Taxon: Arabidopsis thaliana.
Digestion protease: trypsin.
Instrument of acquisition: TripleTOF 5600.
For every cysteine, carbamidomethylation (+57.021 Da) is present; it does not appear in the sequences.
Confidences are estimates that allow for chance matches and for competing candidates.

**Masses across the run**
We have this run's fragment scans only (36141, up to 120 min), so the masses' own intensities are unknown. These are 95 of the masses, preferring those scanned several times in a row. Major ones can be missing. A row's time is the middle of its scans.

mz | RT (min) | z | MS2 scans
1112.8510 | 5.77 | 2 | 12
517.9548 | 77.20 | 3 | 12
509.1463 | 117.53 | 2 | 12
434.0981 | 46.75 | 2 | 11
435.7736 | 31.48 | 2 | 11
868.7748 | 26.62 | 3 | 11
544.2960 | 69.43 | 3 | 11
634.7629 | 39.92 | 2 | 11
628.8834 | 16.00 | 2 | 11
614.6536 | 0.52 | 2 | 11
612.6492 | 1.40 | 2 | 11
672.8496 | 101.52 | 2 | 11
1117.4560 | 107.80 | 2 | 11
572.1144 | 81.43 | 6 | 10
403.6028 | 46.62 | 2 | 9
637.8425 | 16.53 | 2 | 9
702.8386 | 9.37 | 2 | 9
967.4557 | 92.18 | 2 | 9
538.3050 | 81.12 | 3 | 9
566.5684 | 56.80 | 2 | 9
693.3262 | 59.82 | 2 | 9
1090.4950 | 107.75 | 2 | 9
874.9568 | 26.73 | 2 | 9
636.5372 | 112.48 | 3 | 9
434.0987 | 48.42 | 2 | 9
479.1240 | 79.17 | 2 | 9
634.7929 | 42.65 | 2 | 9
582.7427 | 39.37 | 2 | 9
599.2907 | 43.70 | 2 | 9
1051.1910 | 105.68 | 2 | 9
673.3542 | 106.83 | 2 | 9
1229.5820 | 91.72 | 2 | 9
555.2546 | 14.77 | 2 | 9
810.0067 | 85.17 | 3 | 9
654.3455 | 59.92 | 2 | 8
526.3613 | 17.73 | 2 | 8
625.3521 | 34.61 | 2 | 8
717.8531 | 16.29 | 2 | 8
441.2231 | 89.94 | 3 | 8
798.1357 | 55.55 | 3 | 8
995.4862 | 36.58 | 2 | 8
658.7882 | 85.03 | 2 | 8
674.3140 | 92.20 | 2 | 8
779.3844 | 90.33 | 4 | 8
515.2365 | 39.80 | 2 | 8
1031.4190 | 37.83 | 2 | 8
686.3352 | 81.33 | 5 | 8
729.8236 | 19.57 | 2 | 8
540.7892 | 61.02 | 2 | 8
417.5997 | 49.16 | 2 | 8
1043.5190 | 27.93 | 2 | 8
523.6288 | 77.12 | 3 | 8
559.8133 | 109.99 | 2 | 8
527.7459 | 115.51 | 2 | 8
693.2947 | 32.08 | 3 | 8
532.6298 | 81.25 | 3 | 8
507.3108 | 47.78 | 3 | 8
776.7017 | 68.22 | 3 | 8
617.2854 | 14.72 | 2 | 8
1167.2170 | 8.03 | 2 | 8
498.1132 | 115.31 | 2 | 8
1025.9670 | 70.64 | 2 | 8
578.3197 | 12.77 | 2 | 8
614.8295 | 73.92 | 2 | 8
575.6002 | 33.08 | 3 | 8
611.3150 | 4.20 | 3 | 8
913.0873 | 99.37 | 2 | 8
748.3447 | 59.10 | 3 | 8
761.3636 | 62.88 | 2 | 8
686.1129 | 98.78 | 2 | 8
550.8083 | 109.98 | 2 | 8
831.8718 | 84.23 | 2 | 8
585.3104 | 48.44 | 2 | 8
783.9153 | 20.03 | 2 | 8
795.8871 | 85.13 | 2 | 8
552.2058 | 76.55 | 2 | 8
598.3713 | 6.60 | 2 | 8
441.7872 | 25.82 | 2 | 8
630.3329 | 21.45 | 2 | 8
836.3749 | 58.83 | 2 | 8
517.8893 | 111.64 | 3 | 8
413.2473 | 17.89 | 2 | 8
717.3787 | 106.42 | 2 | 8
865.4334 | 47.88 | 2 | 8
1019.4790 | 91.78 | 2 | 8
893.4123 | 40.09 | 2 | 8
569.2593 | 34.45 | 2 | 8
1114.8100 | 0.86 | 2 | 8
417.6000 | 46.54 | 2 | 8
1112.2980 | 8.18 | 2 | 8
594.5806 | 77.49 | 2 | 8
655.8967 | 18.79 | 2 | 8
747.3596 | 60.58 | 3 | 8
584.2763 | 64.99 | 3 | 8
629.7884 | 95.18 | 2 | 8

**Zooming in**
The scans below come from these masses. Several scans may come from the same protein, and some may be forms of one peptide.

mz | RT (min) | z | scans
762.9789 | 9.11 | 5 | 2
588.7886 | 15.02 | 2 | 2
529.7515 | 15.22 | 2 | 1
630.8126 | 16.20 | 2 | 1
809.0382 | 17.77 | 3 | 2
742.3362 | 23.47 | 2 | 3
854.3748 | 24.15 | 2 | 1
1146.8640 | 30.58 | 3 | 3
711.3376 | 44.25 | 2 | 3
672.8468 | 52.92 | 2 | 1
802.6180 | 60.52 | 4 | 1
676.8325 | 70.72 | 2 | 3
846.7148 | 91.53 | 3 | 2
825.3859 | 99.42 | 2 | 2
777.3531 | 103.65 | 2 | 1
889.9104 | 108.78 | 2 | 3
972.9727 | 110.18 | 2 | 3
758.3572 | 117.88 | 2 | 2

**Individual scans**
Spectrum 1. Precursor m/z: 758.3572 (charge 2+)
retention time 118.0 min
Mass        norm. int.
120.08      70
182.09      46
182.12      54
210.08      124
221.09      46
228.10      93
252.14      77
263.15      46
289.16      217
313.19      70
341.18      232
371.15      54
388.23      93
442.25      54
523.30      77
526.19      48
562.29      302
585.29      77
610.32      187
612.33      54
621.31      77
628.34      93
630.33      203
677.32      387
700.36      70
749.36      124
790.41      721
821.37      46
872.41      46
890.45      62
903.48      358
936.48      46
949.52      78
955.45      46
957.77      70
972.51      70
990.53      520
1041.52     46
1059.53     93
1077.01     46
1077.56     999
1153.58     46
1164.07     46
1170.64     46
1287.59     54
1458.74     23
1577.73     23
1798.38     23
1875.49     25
Annotation: 289.16 (y2 +NR), 388.23 (y3 +V), 562.29 (y5 +SS), 677.32 (y6 +D), 790.41 (y7 +L), 903.48 (y8 +L), 990.53 (y9 +S), 1077.56 (y10 +S), 526.19 (b5), 972.51 (y9-H2O), 1059.53 (y10-H2O), 630.33 (y12-H3PO4++), 228.10 (b3-H3PO4), 341.18 (b4-H3PO4), 628.34 (b7-H3PO4), 821.37 (b8-H2O), 749.36 (precursor-H2O++)
Peptide call: ASS(ph)ISSLLDSSVNR - probable, 85% / AS(ph)SISSLLDSSVNR - unlikely, 10%
From: AT4g05150/C17L7_70 (At4g05150, Q940N7)

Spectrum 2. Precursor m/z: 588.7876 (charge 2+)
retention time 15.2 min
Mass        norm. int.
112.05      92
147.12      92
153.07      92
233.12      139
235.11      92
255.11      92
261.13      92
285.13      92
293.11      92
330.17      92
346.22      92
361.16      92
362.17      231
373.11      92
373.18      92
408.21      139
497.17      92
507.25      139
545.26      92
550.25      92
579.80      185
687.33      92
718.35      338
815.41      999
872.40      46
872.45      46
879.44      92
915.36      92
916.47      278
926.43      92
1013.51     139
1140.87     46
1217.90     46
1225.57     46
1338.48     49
Annotation: 718.35 (y7), 815.41 (y8 +P), 408.21 (y8++), 916.47 (y9 +T), 1013.51 (y10 +P), 261.13 (b2 +YP), 362.17 (b3 +T), 579.80 (precursor-H2O++)
Peptide call: YPTPPAVCSGK - probable, 90%
From: Catalase-2 (CAT2, P25819)

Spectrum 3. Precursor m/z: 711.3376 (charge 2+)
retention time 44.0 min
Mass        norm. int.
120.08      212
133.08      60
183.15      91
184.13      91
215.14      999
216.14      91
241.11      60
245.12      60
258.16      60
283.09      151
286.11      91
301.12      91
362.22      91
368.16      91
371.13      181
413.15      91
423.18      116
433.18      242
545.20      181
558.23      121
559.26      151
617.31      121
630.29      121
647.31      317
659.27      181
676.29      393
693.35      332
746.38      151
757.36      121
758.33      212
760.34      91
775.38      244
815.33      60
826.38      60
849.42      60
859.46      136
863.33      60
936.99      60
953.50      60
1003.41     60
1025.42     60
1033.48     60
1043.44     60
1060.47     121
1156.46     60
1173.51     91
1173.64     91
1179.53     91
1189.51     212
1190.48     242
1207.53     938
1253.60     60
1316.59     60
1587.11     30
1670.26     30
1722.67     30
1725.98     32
Annotation: 215.14 (y2 +PV), 647.31 (y6), 746.38 (y7 +V), 859.46 (y8 +L), 676.29 (b6), 775.38 (b7 +V), 1060.47 (b10 +GNN), 1207.53 (b11 +F), 630.29 (y6-NH3), 545.20 (b5-H2O), 659.27 (b6-NH3), 757.36 (b7-H2O), 758.33 (b7-NH3), 1043.44 (b10-NH3), 1189.51 (b11-H2O), 120.08 (imm F)
Peptide call: EGNFDLVGNNFPV - probable, 85%
From: Catalase-2 (CAT2, P25819) (or a close relative)

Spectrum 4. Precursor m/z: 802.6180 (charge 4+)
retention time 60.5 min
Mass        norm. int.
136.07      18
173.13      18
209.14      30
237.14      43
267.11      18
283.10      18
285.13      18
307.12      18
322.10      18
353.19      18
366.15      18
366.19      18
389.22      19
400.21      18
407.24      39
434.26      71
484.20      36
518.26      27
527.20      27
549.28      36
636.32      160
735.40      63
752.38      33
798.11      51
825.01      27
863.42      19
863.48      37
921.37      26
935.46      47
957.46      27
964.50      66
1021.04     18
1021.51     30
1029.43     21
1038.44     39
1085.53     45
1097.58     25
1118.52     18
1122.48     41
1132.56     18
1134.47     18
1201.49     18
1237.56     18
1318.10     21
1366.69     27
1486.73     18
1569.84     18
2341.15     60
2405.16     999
Annotation: 434.26 (y4), 549.28 (y5 +D), 636.32 (y6 +S), 735.40 (y7 +V), 964.50 (y10 +TGA), 518.26 (y11++ +A), 1366.69 (y14 +FSP), 921.37 (b17++), 1038.44 (b19++ +FS), 1122.48 (b21++ +PA), 1201.49 (b23++ +TG), 825.01 (b24+++ +A), 1029.43 (b19-H2O++), 1237.56 (b25-H3PO4++), 798.11 (precursor-H2O++++)
Peptide call: TDGSTT(ph)PAYAHGQHHSIFSPATGAVSDSSLK - unlikely, 30% / TDGSTTPAY(ph)AHGQHHSIFSPATGAVSDSSLK - unlikely, 20% / TDGS(ph)TTPAYAHGQHHSIFSPATGAVSDSSLK - unlikely, 15% / T(ph)DGSTTPAYAHGQHHSIFSPATGAVSDSSLK - unlikely, 10%
From: Phosphoenolpyruvate carboxykinase (ATP) 1 (PCK1, Q9T074), if the peptide is right

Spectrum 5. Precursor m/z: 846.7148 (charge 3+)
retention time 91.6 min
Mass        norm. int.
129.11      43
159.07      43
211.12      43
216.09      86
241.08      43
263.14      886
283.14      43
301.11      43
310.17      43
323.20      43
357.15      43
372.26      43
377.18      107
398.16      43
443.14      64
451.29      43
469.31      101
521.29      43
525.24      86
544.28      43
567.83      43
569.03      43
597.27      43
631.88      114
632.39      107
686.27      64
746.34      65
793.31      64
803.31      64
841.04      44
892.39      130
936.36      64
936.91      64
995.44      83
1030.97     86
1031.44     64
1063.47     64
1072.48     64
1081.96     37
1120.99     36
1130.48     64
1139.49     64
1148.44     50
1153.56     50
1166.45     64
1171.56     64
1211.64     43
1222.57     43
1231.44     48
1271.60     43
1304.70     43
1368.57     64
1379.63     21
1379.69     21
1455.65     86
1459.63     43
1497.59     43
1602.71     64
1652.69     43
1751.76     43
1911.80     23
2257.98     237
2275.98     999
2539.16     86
Annotation: 263.14 (y2 +PF), 377.18 (y3 +N), 936.36 (b8), 1166.45 (b10 +ET), 1368.57 (b12 +TT), 1652.69 (b15 +QGV), 1751.76 (b16 +V), 995.44 (b18++ +HT), 1030.97 (b19++ +A), 2275.98 (b21 +TN), 1153.56 (y11-NH3), 241.08 (b2-H2O), 1148.44 (b10-H2O), 1072.48 (b20-H2O++), 2257.98 (b21-H2O), 841.04 (precursor-NH3+++)
Peptide call: EEDDGKFDETTTQGVVHTATNPF - probable, 90%
From: Polyprotein of EF-Ts, chloroplastic (PETs, Q9SZD6)

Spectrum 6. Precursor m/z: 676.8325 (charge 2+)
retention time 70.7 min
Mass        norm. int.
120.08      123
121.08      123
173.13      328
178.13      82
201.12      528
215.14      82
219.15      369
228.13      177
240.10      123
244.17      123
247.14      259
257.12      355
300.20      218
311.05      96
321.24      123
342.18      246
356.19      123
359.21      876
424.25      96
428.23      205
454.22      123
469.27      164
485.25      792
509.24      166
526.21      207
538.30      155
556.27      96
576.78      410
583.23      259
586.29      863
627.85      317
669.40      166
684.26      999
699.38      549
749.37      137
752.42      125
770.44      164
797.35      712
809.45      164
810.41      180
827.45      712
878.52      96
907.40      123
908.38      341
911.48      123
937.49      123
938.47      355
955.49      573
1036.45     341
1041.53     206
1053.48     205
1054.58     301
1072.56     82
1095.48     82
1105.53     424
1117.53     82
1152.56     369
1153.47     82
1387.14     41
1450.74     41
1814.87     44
Annotation: 526.21 (y4), 583.23 (y5 +G), 684.26 (y6 +T), 797.35 (y7 +L), 1053.48 (y9 +QQ), 1152.56 (y10 +V), 576.78 (y10++), 201.12 (b2 +SI), 669.40 (b6), 770.44 (b7 +T), 827.45 (b8 +G), 342.18 (y3-NH3), 428.23 (y4-H3PO4), 485.25 (y5-H3PO4), 586.29 (y6-H3PO4), 699.38 (y7-H3PO4), 907.40 (y8-H2O), 908.38 (y8-NH3), 955.49 (y9-H3PO4), 1036.45 (y9-NH3), 1054.58 (y10-H3PO4), 538.30 (b5-H2O), 752.42 (b7-H2O), 809.45 (b8-H2O), 173.13 (a2), 627.85 (precursor-H3PO4++), 215.14 (internal-LT), 257.12 (internal-QQ), 356.19 (internal-VQQ)
Peptide call: SIVQQLTGS(ph)PSR - probable, 95%
From: Protein HAIKU1 (IKU1, O82170)

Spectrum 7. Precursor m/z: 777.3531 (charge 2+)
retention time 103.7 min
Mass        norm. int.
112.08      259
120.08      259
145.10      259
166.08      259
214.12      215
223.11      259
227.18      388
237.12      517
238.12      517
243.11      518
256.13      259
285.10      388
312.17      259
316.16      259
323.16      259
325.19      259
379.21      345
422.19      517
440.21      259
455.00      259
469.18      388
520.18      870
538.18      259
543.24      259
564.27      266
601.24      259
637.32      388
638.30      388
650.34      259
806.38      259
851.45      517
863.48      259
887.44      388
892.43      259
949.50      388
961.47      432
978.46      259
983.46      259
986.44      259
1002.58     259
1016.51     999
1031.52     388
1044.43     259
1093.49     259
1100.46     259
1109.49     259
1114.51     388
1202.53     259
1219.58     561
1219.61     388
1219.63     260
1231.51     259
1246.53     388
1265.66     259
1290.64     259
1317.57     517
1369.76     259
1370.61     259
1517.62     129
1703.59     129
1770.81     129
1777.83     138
Annotation: 166.08 (y1 +F), 237.12 (y2 +A), 564.27 (y6), 806.38 (y8 +NQ), 1016.51 (y10 +PI), 538.18 (b5), 1246.53 (b12), 1317.57 (b13 +A), 238.12 (b3-H3PO4), 440.21 (b5-H3PO4), 520.18 (b5-H2O), 650.34 (b7-H3PO4), 892.43 (b9-H3PO4), 1219.61 (b13-H3PO4), 1290.64 (b14-H3PO4), 1370.61 (b14-H2O), 120.08 (imm F)
Peptide call: S(ph)APTTPINQNAAAAF - probable, 90%
From: Phosphoenolpyruvate carboxykinase (ATP) 1 (PCK1, Q9T074)

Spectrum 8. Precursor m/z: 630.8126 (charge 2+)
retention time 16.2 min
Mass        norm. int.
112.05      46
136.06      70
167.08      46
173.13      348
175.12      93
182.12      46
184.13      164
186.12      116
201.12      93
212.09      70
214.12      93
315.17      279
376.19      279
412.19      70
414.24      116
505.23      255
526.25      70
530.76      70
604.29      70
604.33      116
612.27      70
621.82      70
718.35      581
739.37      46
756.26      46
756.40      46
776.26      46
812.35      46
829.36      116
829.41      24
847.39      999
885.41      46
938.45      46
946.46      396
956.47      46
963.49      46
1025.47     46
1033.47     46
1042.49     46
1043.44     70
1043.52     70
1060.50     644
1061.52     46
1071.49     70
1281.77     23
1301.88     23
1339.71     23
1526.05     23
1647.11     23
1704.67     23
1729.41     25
Annotation: 376.19 (y3 +SNR), 505.23 (y4 +E), 718.35 (y6 +NV), 847.39 (y7 +E), 946.46 (y8 +V), 1060.50 (y9 +N), 530.76 (y9++), 201.12 (b2 +SI), 315.17 (b3 +N), 756.40 (b7), 1042.49 (y9-H2O), 526.25 (b5-NH3), 739.37 (b7-NH3), 173.13 (a2), 621.82 (precursor-H2O++)
Peptide call: SINVENVESNR - confident, 99%
From: Fructose-bisphosphate aldolase 6, cytosolic (FBA6, Q9SJQ9) (or a close relative)

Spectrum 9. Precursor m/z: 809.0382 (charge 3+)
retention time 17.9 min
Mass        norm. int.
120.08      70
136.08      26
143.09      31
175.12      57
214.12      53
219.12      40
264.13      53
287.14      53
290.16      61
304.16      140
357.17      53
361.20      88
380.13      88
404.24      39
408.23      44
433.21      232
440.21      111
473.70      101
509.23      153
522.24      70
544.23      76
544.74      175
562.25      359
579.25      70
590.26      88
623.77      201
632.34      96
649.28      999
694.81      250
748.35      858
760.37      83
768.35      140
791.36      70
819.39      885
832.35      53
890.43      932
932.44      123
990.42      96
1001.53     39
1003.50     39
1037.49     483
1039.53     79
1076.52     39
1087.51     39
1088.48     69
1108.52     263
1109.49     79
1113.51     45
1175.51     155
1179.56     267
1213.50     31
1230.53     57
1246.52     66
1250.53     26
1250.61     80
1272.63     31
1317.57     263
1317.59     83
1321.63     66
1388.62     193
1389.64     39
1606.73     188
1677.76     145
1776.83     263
Compared with scan 7, this peptide measures about 871.40 Da heavier. The peaks in common include that scan's b12 and b13. Shifted by that mass: that scan's y1 to 1037.49 (y9 here), y2 to 1108.52 (y10 here).
Annotation: 175.12 (y1 +R), 304.16 (y2 +E), 433.21 (y3 +E), 562.25 (y4 +E), 649.28 (y5 +S), 748.35 (y6 +V), 819.39 (y7 +A), 890.43 (y8 +A), 1037.49 (y9 +F), 1108.52 (y10 +A), 1179.56 (y11 +A), 1250.61 (y12 +A), 1321.63 (y13 +A), 357.17 (b4), 990.42 (b9), 1175.51 (b11 +NA), 1246.52 (b12 +A), 1317.59 (b13 +A), 1388.62 (b14 +A), 1606.73 (b16 +FA), 1677.76 (b17 +A), 1776.83 (b18 +V), 287.14 (y2-NH3), 544.23 (y4-H2O), 440.21 (b5-H3PO4), 120.08 (imm F)
Peptide call: SAPTT(ph)PINQNAAAAFAAVSEEER - probable, 85% / S(ph)APTTPINQNAAAAFAAVSEEER - unlikely, 10% / SAPT(ph)TPINQNAAAAFAAVSEEER - unlikely, 5%
From: Phosphoenolpyruvate carboxykinase (ATP) 1 (PCK1, Q9T074)

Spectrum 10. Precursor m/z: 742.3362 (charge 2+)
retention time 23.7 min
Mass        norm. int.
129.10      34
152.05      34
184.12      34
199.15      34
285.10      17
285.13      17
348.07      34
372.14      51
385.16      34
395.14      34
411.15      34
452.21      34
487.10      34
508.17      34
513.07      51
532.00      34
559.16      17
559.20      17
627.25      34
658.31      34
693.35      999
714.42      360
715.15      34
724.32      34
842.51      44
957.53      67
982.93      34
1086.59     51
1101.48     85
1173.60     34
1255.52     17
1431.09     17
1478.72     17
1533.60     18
Annotation: 714.42 (y6), 842.51 (y7 +K), 957.53 (y8 +D), 1086.59 (y9 +E), 1173.60 (y10 +S), 693.35 (precursor-H3PO4++)
Peptide call: (ac)-S(ph)TSEDKPEIISR - likely, 80% / (ac)-ST(ph)SEDKPEIISR - unlikely, 10%
From: Water stress and hypersensitive response domain-containing protein (AXX17_At2g41600, A0A178VUS5)

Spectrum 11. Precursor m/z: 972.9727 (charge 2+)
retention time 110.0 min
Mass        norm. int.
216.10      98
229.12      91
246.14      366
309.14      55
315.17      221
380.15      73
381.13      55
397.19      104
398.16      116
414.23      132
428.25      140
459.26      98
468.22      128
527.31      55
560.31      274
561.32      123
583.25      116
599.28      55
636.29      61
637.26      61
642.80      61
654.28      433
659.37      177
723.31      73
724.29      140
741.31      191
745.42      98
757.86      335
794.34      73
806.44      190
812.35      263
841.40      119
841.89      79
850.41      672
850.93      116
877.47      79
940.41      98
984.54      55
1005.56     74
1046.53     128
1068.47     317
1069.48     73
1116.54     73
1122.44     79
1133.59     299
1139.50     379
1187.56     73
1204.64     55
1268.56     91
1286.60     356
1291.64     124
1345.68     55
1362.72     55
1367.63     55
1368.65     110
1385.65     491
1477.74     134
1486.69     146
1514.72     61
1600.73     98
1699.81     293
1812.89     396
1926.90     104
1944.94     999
Annotation: 246.14 (y2 +IN), 459.26 (y4 +NV), 560.31 (y5 +T), 659.37 (y6 +V), 806.44 (y7 +F), 877.47 (y8 +A), 1005.56 (y9 +Q), 1133.59 (y10 +Q), 1204.64 (y11 +A), 1362.72 (y13 +AS), 1477.74 (y14 +D), 397.19 (b4), 468.22 (b5 +A), 583.25 (b6 +D), 654.28 (b7 +A), 741.31 (b8 +S), 812.35 (b9 +A), 940.41 (b10 +Q), 1068.47 (b11 +Q), 1139.50 (b12 +A), 1286.60 (b13 +F), 1385.65 (b14 +V), 1486.69 (b15 +T), 1600.73 (b16 +N), 1699.81 (b17 +V), 1812.89 (b18 +I), 229.12 (y2-NH3), 1345.68 (y13-NH3), 380.15 (b4-NH3), 637.26 (b7-NH3), 723.31 (b8-H2O), 724.29 (b8-NH3), 794.34 (b9-H2O), 1268.56 (b13-H2O), 1367.63 (b14-H2O), 1944.94 (precursor), 315.17 (internal-VTN), 398.16 (internal-PNAD), 414.23 (internal-VTNV), 428.25 (internal-TNVI)
Peptide call: ANPNADASAQQAFVTNVIN - confident, 99%
From: GDSL esterase/lipase ESM1 (ESM1, Q9LJG3)

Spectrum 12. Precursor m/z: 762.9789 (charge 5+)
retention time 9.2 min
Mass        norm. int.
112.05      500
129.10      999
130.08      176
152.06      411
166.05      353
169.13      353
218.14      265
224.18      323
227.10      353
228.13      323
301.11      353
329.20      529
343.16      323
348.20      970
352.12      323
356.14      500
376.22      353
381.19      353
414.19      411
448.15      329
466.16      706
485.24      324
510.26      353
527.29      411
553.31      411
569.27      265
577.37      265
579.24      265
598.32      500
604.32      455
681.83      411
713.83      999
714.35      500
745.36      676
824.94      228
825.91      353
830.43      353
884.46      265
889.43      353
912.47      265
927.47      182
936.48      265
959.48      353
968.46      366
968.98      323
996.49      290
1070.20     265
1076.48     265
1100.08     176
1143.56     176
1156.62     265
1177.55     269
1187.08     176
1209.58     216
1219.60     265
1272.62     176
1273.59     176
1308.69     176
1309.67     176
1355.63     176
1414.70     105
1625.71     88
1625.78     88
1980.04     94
Annotation: 376.22 (y4), 1219.60 (y12), 824.94 (y16++), 889.43 (y17++ +E), 968.46 (y19++ +GT), 604.32 (b6), 830.43 (b8 +PE), 959.48 (b9 +E), 130.08 (y1-NH3), 936.48 (y19-CH4SO++), 224.18 (b2-H2O), 1209.58 (b23-H2O++)
Peptide call: KLSSSTPEEPDHNKPVEGTETATRPATNAELM(ox)ASAK - possible, 40%
From: Nodulin-related protein 2 (At1g13930, Q9XI93), if the peptide is right

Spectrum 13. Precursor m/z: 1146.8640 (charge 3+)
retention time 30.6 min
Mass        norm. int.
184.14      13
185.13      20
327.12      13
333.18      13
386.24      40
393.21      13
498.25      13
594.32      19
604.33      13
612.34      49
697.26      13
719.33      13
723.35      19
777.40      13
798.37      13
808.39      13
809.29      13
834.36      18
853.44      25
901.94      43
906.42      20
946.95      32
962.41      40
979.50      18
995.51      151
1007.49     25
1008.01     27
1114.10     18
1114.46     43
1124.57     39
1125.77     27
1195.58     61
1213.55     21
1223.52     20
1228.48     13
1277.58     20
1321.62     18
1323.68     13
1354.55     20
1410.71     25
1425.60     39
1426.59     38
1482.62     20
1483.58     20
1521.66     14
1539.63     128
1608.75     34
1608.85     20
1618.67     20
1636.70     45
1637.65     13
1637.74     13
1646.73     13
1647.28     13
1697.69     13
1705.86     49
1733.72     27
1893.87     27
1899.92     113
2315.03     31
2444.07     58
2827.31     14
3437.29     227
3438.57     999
Annotation: 386.24 (y4), 612.34 (y6 +PE), 995.51 (y10), 498.25 (y10++), 1124.57 (y11 +E), 1195.58 (y12 +A), 1323.68 (y13 +Q), 1410.71 (y14 +S), 1705.86 (y17 +PPT), 853.44 (y17++), 901.94 (y18++ +P), 1899.92 (y19 +P), 1007.49 (y21++ +GG), 1354.55 (b12), 1425.60 (b13 +A), 1482.62 (b14 +G), 1539.63 (b15 +G), 1636.70 (b16 +P), 1733.72 (b17 +P), 2315.03 (b23), 2444.07 (b24 +E), 1646.73 (b33++), 594.32 (y6-H2O), 1618.67 (b16-H2O), 1637.74 (b33-H2O++), 3438.57 (precursor)
Peptide call: YLNDYESSHSTGAGGPPPPTSQAEPASQPEPAAK - probable, 90%
From: Nodulin-related protein 2 (At1g13930, Q9XI93)

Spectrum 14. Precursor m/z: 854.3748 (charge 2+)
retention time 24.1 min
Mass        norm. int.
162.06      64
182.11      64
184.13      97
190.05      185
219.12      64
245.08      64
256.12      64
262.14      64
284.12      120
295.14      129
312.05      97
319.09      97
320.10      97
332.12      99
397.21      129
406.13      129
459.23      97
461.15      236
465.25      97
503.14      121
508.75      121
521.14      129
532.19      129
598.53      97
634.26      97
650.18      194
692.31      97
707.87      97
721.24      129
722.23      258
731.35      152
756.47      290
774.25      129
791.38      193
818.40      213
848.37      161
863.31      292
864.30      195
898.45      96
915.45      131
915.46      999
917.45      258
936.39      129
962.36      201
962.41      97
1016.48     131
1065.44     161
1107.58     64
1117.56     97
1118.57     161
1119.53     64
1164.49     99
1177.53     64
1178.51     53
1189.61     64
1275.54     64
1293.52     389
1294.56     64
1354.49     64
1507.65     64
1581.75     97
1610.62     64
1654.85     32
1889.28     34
Annotation: 262.14 (y2 +DK), 692.31 (y6), 936.39 (y8 +DE), 1065.44 (y9 +E), 1164.49 (y10 +V), 1293.52 (y11 +E), 1507.65 (y13 +TI), 1275.54 (y11-H2O), 284.12 (b3-H2O), 397.21 (b4-H2O)
Peptide call: AETIEVEDEDESVDK - probable, 90%
From: Patellin-4 (PATL4, Q94C59)

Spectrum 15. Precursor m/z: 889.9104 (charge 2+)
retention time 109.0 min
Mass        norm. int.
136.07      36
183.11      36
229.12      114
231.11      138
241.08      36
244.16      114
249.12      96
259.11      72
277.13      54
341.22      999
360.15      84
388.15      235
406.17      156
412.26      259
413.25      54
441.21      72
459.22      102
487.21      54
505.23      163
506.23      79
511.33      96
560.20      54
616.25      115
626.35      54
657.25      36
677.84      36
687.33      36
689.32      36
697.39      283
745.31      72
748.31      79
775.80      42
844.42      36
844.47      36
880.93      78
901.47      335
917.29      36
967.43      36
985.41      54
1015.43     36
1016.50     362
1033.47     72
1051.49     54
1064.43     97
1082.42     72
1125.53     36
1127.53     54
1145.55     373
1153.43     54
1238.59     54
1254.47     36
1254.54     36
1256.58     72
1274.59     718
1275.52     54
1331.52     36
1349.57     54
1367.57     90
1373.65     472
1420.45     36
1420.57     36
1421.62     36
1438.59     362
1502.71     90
Annotation: 244.16 (y2 +PK), 341.22 (y3 +P), 412.26 (y4 +A), 511.33 (y5 +V), 626.35 (y6 +D), 697.39 (y7 +A), 844.47 (y8 +F), 901.47 (y9 +G), 1016.50 (y10 +D), 1145.55 (y11 +E), 1274.59 (y12 +E), 1373.65 (y13 +V), 687.33 (y13++), 1502.71 (y14 +E), 406.17 (b3 +EFE), 505.23 (b4 +V), 1082.42 (b9), 1367.57 (b12 +ADV), 1438.59 (b13 +A), 1127.53 (y11-H2O), 1256.58 (y12-H2O), 259.11 (b2-H2O), 388.15 (b3-H2O), 487.21 (b4-H2O), 745.31 (b6-H2O), 1064.43 (b9-H2O), 1349.57 (b12-H2O), 1420.57 (b13-H2O)
Peptide call: EFEVEEDGFADVAPPK - confident, 99%
From: RNA-binding protein CP29B, chloroplastic (CP29B, Q9ZUU4)

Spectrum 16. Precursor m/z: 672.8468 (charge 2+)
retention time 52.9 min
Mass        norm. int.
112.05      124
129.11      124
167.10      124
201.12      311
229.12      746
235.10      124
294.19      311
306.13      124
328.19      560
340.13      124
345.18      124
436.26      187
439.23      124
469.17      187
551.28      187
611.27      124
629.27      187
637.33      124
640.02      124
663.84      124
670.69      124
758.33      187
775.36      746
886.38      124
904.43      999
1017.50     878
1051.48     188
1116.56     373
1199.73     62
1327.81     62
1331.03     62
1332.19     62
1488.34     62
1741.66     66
Annotation: 294.19 (y2 +FK), 436.26 (y4 +AA), 551.28 (y5 +D), 775.36 (y7 +SH), 904.43 (y8 +E), 1017.50 (y9 +I), 1116.56 (y10 +V), 229.12 (b2 +DL), 1051.48 (b10), 201.12 (a2), 663.84 (precursor-H2O++), 340.13 (internal-SHD), 469.17 (internal-ESHD)
Peptide call: DLVIESHDAAFK - probable, 90%
From: Allene oxide synthase, chloroplastic (CYP74A, Q96242)

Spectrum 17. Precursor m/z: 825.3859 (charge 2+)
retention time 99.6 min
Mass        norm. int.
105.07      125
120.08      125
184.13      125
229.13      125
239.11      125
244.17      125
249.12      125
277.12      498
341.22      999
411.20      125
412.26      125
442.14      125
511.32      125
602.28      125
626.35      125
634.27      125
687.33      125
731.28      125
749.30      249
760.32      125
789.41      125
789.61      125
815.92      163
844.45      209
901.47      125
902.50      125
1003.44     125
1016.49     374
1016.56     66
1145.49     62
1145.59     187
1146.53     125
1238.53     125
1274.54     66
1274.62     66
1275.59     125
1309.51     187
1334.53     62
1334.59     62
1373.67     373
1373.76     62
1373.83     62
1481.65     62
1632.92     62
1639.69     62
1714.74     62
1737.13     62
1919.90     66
Compared with scan 15, the neutral mass is about 129.05 Da lighter. Shared peaks include that scan's y4, y5, y6, y8, y9, y10, y13 and y13++. Shifted by that mass: that scan's b3 to 277.12 (b2 here), b12 to 1238.53 (b11 here).
Annotation: 244.17 (y2 +PK), 341.22 (y3 +P), 412.26 (y4 +A), 511.32 (y5 +V), 626.35 (y6 +D), 844.45 (y8 +FA), 901.47 (y9 +G), 1016.49 (y10 +D), 1373.67 (y13 +VEE), 687.33 (y13++), 277.12 (b2 +FE), 634.27 (b5 +VEE), 749.30 (b6 +D), 1238.53 (b11), 731.28 (b6-H2O), 249.12 (a2), 120.08 (imm F)
Peptide call: FEVEEDGFADVAPPK - confident, 99%
From: RNA-binding protein CP29B, chloroplastic (CP29B, Q9ZUU4)

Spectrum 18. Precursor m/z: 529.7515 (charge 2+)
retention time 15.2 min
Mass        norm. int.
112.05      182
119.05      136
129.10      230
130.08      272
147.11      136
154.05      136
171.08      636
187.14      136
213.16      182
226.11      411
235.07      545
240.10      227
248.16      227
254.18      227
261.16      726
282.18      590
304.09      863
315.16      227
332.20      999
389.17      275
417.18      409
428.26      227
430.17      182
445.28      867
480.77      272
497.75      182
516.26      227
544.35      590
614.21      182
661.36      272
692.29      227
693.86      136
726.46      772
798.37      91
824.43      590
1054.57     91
Annotation: 147.11 (y1 +K), 261.16 (y2 +N), 332.20 (y3 +A), 445.28 (y4 +L), 544.35 (y5 +V), 824.43 (y7 +S(ph)L), 235.07 (b2 +SM(ox)), 129.10 (y1-H2O), 130.08 (y1-NH3), 315.16 (y3-NH3), 428.26 (y4-NH3), 726.46 (y7-H3PO4), 171.08 (b2-CH4SO), 304.09 (b3-H3PO4), 417.18 (b4-H3PO4), 516.26 (b5-H3PO4), 480.77 (precursor-H3PO4++), 497.75 (precursor-CH4SO++), 213.16 (internal-LV)
Peptide call: SM(ox)S(ph)LVLANK - confident, 99%
From: At1g80210/F18B13_28 (BRCC36A, Q8RW94)

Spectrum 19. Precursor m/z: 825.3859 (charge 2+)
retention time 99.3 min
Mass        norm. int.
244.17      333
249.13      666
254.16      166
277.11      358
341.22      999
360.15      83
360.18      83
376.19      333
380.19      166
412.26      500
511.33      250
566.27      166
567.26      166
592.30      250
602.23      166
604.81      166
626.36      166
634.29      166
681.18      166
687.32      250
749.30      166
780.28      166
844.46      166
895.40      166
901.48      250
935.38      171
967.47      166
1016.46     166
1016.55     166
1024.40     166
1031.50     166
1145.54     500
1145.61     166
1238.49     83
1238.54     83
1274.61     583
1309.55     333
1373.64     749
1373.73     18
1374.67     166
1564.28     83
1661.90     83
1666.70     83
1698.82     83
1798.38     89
Same precursor as scan 17 and at about the same time. The peaks in common include that scan's y3, y4, y5, y6, y8, y9, y13 and y13++.
Annotation: 244.17 (y2 +PK), 341.22 (y3 +P), 412.26 (y4 +A), 511.33 (y5 +V), 626.36 (y6 +D), 844.46 (y8 +FA), 901.48 (y9 +G), 1145.54 (y11 +ED), 1274.61 (y12 +E), 1373.64 (y13 +V), 687.32 (y13++), 376.19 (b3 +FEV), 749.30 (b6 +EED), 1238.54 (b11), 1309.55 (b12 +A), 935.38 (b8-H2O), 249.13 (a2)
Peptide call: FEVEEDGFADVAPPK - confident, 99%
From: RNA-binding protein CP29B, chloroplastic (CP29B, Q9ZUU4)

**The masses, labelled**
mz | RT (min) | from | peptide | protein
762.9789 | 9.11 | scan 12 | KLSSSTPEEPDHNKPVEGTETATRPATNAELM(ox)ASAK (only a guess) | At1g13930, if the peptide is right
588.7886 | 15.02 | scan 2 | YPTPPAVCSGK | CAT2
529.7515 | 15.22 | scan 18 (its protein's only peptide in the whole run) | SM(ox)S(ph)LVLANK | BRCC36A (rests on one peptide)
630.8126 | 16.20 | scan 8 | SINVENVESNR | FBA6 (or a close relative)
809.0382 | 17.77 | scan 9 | SAPTT(ph)PINQNAAAAFAAVSEEER (site uncertain) | PCK1
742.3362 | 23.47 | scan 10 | (ac)-S(ph)TSEDKPEIISR (site uncertain) | Water stress and hypersensitive response domain-containing protein (A0A178VUS5)
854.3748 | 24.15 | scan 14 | AETIEVEDEDESVDK | PATL4
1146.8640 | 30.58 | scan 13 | YLNDYESSHSTGAGGPPPPTSQAEPASQPEPAAK | At1g13930
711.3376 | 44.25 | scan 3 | EGNFDLVGNNFPV | CAT2 (or a close relative)
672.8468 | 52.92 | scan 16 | DLVIESHDAAFK | CYP74A
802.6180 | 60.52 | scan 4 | TDGSTT(ph)PAYAHGQHHSIFSPATGAVSDSSLK (only a guess) | PCK1, if the peptide is right
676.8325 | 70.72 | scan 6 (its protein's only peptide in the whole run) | SIVQQLTGS(ph)PSR | IKU1 (rests on one peptide)
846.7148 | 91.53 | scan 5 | EEDDGKFDETTTQGVVHTATNPF | PETs
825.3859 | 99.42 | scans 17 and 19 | FEVEEDGFADVAPPK | CP29B
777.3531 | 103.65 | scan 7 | S(ph)APTTPINQNAAAAF | PCK1
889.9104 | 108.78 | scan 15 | EFEVEEDGFADVAPPK | CP29B
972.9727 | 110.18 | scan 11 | ANPNADASAQQAFVTNVIN | ESM1
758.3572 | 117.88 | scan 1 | ASS(ph)ISSLLDSSVNR (site uncertain) | AT4g05150/C17L7_70 (Q940N7)

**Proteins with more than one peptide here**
- Scans 2 and 3: 2 peptides of Catalase-2 (CAT2, P25819). These scans cover residues 130-142 and 406-416 of its 492 residues. 1 of the peptides could also come from a close relative.
- Scans 7 and 9: 2 peptides of Phosphoenolpyruvate carboxykinase (ATP) 1 (PCK1, Q9T074). These scans cover residues 62-84 of its 671 residues. Scan 4 may belong here too.
- Scans 15, 17 and 19: 2 peptides of RNA-binding protein CP29B, chloroplastic (CP29B, Q9ZUU4). These scans cover residues 68-83 of its 289 residues.